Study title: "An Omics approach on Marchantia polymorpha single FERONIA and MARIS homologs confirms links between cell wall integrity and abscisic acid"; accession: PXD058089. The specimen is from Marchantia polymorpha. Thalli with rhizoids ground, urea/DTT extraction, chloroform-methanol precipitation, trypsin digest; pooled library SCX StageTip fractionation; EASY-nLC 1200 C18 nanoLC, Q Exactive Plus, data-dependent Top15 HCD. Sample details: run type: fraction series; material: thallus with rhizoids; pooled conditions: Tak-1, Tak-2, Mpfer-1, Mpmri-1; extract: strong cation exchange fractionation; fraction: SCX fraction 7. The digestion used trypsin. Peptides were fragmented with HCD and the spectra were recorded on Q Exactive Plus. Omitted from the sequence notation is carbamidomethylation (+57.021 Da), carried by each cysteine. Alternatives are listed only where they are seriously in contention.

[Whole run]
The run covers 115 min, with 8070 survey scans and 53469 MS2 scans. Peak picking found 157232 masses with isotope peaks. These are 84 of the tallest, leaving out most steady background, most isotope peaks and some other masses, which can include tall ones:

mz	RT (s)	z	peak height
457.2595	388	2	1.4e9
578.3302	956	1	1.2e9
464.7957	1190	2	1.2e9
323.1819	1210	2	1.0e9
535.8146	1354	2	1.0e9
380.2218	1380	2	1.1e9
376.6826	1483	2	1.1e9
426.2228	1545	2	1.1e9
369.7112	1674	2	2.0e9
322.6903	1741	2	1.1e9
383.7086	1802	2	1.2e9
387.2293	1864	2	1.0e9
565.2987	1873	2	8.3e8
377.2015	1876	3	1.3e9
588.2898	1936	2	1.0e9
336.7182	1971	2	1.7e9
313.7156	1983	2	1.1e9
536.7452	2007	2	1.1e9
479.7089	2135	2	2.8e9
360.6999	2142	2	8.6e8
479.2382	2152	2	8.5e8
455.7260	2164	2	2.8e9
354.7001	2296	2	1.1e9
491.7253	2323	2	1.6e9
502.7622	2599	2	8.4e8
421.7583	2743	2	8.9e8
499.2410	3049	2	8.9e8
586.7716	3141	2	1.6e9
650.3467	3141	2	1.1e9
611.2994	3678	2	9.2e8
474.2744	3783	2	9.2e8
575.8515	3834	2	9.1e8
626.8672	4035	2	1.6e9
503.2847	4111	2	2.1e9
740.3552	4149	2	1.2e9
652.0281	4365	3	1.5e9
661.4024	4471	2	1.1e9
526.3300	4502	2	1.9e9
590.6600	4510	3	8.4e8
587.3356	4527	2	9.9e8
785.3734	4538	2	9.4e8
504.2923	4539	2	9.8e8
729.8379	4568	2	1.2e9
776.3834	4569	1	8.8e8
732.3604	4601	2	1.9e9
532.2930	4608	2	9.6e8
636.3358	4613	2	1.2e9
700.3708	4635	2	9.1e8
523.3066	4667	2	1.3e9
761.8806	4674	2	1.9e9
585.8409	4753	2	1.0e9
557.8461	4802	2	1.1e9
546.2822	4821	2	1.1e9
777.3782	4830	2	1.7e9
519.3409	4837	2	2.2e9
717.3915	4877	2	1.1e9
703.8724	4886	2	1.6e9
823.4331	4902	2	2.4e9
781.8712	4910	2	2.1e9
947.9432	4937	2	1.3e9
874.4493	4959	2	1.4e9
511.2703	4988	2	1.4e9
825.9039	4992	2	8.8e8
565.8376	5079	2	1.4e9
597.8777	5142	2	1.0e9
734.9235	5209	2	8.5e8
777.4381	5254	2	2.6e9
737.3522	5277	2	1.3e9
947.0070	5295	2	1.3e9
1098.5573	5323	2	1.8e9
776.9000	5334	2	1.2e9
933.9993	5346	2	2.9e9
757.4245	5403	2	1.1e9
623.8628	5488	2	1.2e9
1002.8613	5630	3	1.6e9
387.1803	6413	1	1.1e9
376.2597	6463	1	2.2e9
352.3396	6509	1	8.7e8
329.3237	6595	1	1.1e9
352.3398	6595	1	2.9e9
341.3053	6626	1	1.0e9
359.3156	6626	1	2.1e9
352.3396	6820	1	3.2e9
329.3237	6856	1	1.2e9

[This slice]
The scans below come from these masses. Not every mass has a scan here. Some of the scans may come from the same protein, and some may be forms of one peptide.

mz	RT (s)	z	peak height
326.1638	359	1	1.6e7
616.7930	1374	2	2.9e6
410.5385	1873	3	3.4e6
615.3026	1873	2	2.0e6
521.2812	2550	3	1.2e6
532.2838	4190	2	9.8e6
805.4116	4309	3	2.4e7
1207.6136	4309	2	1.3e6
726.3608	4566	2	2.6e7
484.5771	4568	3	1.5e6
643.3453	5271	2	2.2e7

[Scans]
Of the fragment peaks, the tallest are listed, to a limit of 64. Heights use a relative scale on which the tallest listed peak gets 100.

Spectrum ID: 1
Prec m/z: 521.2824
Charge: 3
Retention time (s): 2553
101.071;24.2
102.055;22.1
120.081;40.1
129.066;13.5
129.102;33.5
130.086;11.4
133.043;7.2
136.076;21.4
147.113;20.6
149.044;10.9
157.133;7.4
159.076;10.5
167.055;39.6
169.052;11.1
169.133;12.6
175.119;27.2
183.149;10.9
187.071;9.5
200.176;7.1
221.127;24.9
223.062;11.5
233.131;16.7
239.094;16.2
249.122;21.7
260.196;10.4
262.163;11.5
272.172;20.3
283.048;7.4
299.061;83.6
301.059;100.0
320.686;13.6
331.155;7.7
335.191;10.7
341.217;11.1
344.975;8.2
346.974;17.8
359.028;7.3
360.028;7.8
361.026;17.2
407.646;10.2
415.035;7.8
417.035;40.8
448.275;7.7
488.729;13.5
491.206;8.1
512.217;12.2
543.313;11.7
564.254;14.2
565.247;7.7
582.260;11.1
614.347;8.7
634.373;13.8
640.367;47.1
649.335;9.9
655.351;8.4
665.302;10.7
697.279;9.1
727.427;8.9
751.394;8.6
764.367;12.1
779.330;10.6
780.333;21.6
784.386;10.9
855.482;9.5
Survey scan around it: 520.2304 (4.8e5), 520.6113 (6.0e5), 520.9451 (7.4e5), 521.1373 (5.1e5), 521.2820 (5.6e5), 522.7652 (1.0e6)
First choice: not identified

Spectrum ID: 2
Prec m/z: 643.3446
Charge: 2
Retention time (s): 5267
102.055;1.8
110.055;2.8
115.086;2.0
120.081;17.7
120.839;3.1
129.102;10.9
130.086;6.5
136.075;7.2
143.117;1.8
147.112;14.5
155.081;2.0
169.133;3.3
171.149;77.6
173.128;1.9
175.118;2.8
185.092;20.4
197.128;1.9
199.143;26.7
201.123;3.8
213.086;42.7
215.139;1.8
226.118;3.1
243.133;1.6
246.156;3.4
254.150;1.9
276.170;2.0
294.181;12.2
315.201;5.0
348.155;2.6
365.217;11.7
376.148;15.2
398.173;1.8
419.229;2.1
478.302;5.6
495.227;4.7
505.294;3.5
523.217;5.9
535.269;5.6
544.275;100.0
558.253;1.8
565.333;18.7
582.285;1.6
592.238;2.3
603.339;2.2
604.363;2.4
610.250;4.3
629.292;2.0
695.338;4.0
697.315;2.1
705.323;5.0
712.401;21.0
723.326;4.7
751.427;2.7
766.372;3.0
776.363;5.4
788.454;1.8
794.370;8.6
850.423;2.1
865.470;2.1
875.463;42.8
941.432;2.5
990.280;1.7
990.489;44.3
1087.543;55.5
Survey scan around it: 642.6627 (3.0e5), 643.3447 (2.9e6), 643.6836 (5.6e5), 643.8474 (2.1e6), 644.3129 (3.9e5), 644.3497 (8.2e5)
First choice: VVPDYFSLAFK
Certainty: 99%
Protein: GDSL esterase/lipase (AXG93_2954s1010, A0A176W448)
Peak annotations: 120.081 = imm. F, 129.102 = y1-H2O+, 130.086 = y1-NH3+, 136.075 = imm. Y, 147.112 = y1+, 169.133 = int VP-CO, 171.149 = a2+, 173.128 = int SL-CO, 185.092 = int PD-CO, 197.128 = int VP, 199.143 = b2+, 201.123 = int SL, 213.086 = int PD, 276.170 = y2-H2O+, 294.181 = y2+, 365.217 = y3+, 376.148 = int PDY, 398.173 = int YFS, 419.229 = int FSLA, 478.302 = y4+, 523.217 = int PDYF, 535.269 = y9-H2O++, 544.275 = y9++, 565.333 = y5+, 610.250 = int PDYFS, 712.401 = y6+, 875.463 = y7+, 990.489 = y8+, 1087.543 = y9+

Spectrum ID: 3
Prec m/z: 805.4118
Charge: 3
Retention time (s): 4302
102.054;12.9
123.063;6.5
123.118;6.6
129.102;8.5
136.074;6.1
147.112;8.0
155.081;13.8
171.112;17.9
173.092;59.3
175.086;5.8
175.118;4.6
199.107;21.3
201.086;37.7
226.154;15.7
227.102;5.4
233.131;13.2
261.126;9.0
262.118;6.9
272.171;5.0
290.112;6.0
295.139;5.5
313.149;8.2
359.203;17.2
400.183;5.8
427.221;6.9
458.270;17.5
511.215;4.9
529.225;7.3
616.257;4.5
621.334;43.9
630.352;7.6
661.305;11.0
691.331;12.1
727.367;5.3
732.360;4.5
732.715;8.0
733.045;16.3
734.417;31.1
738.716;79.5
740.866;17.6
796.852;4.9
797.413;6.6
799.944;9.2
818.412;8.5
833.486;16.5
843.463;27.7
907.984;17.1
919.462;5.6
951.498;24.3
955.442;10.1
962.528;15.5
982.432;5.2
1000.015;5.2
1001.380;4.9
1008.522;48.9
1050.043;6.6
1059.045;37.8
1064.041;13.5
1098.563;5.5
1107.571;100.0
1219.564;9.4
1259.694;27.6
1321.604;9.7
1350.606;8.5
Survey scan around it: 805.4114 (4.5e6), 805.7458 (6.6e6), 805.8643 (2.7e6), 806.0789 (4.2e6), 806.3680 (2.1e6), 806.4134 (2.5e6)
First choice: AEPTNSESGGPKPSIEVIYVSPR
Certainty: 99%
Protein: Acylamino-acid-releasing enzyme (Mp_7g15830, A0AAF6C038)
Peak annotations: 102.054 = imm. E, 136.074 = imm. Y, 155.081 = int GP, 171.112 = int PT-CO, 173.092 = a2+, 175.118 = y1+, 199.107 = int PT, 201.086 = b2+, 226.154 = int PK, 227.102 = int EP, 272.171 = y2+, 295.139 = int PTN-H2O, 313.149 = int PTN, 359.203 = y3+, 400.183 = int PTNS, 427.221 = int PSIE, 458.270 = y4+, 529.225 = int PTNSE, 616.257 = int PTNSES, 621.334 = y5+, 630.352 = y11++, 661.305 = b14-H2O++, 734.417 = y6+, 738.716 = y21+++, 799.944 = y15++, 833.486 = y7+, 843.463 = y16++, 907.984 = y17++, 951.498 = y18++, 962.528 = y8+, 1000.015 = y19-NH3++, 1008.522 = y19++, 1050.043 = y20-H2O++, 1059.045 = y20++, 1098.563 = y21-H2O++, 1107.571 = y21++, 1259.694 = y11+, 1321.604 = b14-H2O+

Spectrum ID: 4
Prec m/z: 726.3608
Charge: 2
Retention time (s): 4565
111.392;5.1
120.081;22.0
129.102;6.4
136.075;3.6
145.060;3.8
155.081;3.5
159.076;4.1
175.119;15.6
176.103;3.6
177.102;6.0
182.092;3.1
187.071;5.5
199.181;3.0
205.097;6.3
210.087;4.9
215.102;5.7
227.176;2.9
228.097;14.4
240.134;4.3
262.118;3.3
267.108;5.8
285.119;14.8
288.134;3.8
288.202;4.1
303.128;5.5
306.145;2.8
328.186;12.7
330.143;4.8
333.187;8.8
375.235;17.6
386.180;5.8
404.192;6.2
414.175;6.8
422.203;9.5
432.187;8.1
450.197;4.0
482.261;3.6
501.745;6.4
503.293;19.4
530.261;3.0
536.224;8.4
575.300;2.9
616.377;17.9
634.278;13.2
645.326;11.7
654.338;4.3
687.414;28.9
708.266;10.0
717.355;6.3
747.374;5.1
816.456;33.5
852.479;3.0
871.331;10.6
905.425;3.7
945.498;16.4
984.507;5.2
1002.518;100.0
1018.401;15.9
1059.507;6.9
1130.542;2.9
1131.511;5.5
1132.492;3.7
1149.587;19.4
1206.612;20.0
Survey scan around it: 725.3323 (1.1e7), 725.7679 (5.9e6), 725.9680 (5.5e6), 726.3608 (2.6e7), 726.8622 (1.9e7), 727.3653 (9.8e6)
First choice: GSTGFGEEALQSLR
Certainty: 99%
Protein: Acylamino-acid-releasing enzyme (Mp_7g15830, A0AAF6C038)
Peak annotations: 120.081 = imm. F, 145.060 = b2+, 159.076 = int TG, 175.119 = y1+, 177.102 = int GF-CO, 187.071 = int GE, 205.097 = int GF, 228.097 = b3-H2O+, 262.118 = int GFG, 285.119 = b4-H2O+, 288.134 = int TGF-H2O, 288.202 = y2+, 303.128 = b4+, 306.145 = int TGF, 375.235 = y3+, 422.203 = a5+, 432.187 = b5-H2O+, 450.197 = b5+, 503.293 = y4+, 575.300 = y10++, 616.377 = y5+, 645.326 = y12-H2O++, 654.338 = y12++, 687.414 = y6+, 717.355 = prec-H2O++, 816.456 = y7+, 945.498 = y8+, 984.507 = y9-H2O+, 1002.518 = y9+, 1149.587 = y10+, 1206.612 = y11+

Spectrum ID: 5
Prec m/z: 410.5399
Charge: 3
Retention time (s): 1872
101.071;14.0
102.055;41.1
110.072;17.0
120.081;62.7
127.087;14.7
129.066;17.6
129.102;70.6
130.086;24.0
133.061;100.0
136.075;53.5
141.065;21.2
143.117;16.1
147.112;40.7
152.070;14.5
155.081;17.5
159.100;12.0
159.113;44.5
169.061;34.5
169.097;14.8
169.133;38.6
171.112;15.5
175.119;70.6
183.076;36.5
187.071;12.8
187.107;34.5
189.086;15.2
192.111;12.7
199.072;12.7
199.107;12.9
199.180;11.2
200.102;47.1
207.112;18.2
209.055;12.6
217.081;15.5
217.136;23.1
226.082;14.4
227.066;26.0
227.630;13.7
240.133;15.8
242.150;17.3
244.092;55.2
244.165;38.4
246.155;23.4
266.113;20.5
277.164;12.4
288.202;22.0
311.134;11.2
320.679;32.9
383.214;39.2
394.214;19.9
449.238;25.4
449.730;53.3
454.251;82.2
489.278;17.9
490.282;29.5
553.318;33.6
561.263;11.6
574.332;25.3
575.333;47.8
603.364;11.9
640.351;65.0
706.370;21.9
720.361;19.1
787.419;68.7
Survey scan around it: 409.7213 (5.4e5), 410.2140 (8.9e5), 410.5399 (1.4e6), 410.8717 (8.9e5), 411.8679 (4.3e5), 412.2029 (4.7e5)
First choice: DQAQFSVAHAR
Certainty: 99%
Protein: Uncharacterized protein (AXG93_4368s2230, A0A176VZE9)
Peak annotations: 101.071 = imm. Q, 110.072 = imm. H, 120.081 = imm. F, 175.119 = y1+, 192.111 = y3++, 226.082 = b2-H2O+, 227.066 = b2-NH3+, 227.630 = y4++, 244.092 = b2+, 246.155 = y2+, 277.164 = y5++, 320.679 = y6++, 383.214 = y3+, 394.214 = y7++, 449.238 = y8-H2O++, 449.730 = y8-NH3++, 454.251 = y4+, 553.318 = y5+, 640.351 = y6+, 787.419 = y7+

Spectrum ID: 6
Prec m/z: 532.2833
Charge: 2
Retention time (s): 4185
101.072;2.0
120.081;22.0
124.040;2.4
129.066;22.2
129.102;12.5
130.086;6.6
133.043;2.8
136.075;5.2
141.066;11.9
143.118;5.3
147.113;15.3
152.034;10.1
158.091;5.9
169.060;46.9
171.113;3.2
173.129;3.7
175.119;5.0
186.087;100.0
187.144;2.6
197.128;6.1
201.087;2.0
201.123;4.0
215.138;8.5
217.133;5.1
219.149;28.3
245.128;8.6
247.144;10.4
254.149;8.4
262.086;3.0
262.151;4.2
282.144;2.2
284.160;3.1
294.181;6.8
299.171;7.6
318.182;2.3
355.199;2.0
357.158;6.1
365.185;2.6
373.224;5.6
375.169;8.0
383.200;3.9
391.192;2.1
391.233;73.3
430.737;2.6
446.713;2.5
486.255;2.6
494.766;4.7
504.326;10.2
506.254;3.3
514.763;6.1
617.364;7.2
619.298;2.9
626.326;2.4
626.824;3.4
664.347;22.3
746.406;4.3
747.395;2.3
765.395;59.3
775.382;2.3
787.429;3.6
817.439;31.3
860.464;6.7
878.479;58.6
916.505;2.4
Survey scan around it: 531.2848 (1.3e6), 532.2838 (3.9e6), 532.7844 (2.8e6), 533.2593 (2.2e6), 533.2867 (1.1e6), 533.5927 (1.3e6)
First choice: GQLTCLPFK
Certainty: 99%
Protein: a variant or close relative of GDSL esterase/lipase (AXG93_2954s1010, A0A176W448)
Peak annotations: 101.072 = imm. Q, 120.081 = imm. F, 129.102 = y1-H2O+, 130.086 = y1-NH3+, 133.043 = imm. C(cam), 147.113 = y1+, 158.091 = a2+, 169.060 = b2-NH3+, 186.087 = b2+, 187.144 = int LT-CO, 197.128 = int LT-H2O, 215.138 = int LT, 217.133 = int PF-CO, 245.128 = int PF, 262.086 = int TC, 282.144 = b3-NH3+, 294.181 = y2+, 299.171 = b3+, 357.158 = int LTC-H2O, 373.224 = y3-H2O+, 375.169 = int LTC, 383.200 = y6++, 391.233 = y3+, 430.737 = y7-H2O++, 494.766 = y8-H2O++, 664.347 = y5+, 765.395 = y6+, 860.464 = y7-H2O+, 878.479 = y7+

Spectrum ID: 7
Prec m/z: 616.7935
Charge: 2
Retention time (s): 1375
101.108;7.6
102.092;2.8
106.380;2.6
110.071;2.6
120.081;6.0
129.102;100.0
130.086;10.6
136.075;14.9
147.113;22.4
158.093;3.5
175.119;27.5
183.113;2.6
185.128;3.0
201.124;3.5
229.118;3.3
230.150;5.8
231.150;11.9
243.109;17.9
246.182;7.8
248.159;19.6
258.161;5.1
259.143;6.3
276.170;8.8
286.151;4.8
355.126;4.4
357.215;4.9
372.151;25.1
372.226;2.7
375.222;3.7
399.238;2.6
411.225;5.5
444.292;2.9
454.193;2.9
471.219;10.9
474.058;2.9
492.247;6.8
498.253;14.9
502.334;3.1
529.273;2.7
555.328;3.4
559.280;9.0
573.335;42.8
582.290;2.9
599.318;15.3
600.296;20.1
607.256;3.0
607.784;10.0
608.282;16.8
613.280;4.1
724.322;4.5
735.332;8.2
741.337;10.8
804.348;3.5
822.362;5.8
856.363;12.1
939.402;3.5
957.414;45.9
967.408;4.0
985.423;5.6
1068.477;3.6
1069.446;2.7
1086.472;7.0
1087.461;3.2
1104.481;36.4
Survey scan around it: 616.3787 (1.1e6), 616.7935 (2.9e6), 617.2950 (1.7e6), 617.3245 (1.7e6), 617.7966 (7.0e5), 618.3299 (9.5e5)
First choice: KFTDQDSYTK
Certainty: 99%
Protein: Myb-like domain-containing protein (AXG93_3102s1010, A0A176WA73)
Peak annotations: 101.108 = a1+, 120.081 = imm. F, 129.102 = y1-H2O+, 130.086 = y1-NH3+, 136.075 = imm. Y, 147.113 = y1+, 230.150 = y2-H2O+, 248.159 = y2+, 258.161 = b2-H2O+, 259.143 = b2-NH3+, 276.170 = b2+, 411.225 = y3+, 492.247 = b4+, 498.253 = y4+, 607.784 = prec-H2O++, 608.282 = prec-NH3++, 613.280 = y5+, 724.322 = y6-NH3+, 735.332 = b6+, 741.337 = y6+, 804.348 = b7-H2O+, 822.362 = b7+, 856.363 = y7+, 939.402 = y8-H2O+, 957.414 = y8+, 967.408 = b8-H2O+, 985.423 = b8+, 1068.477 = b9-H2O+, 1069.446 = b9-NH3+, 1086.472 = b9+, 1087.461 = y9-NH3+, 1104.481 = y9+

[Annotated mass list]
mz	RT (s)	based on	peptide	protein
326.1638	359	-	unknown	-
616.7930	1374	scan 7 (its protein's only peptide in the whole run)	KFTDQDSYTK	Myb-like domain-containing protein (A0A176WA73) (rests on one peptide)
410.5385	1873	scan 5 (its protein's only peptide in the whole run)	DQAQFSVAHAR	Uncharacterized protein (A0A176VZE9) (rests on one peptide)
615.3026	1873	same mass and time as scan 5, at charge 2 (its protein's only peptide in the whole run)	DQAQFSVAHAR	Uncharacterized protein (A0A176VZE9) (rests on one peptide)
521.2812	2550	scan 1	unknown	-
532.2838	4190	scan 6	GQLTCLPFK	a variant or close relative of GDSL esterase/lipase (A0A176W448)
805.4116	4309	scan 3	AEPTNSESGGPKPSIEVIYVSPR	Acylamino-acid-releasing enzyme (A0AAF6C038)
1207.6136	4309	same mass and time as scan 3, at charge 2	AEPTNSESGGPKPSIEVIYVSPR	Acylamino-acid-releasing enzyme (A0AAF6C038)
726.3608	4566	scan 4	GSTGFGEEALQSLR	Acylamino-acid-releasing enzyme (A0AAF6C038)
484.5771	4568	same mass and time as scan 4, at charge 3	GSTGFGEEALQSLR	Acylamino-acid-releasing enzyme (A0AAF6C038)
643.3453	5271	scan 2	VVPDYFSLAFK	GDSL esterase/lipase (A0A176W448)

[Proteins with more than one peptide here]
- Scans 2 and 6: 2 peptides of GDSL esterase/lipase (AXG93_2954s1010, A0A176W448) or of its close relatives.
- Scans 3 and 4: 2 peptides of Acylamino-acid-releasing enzyme (Mp_7g15830, A0AAF6C038). These scans cover residues 619-641 and 696-709 of its 895 residues.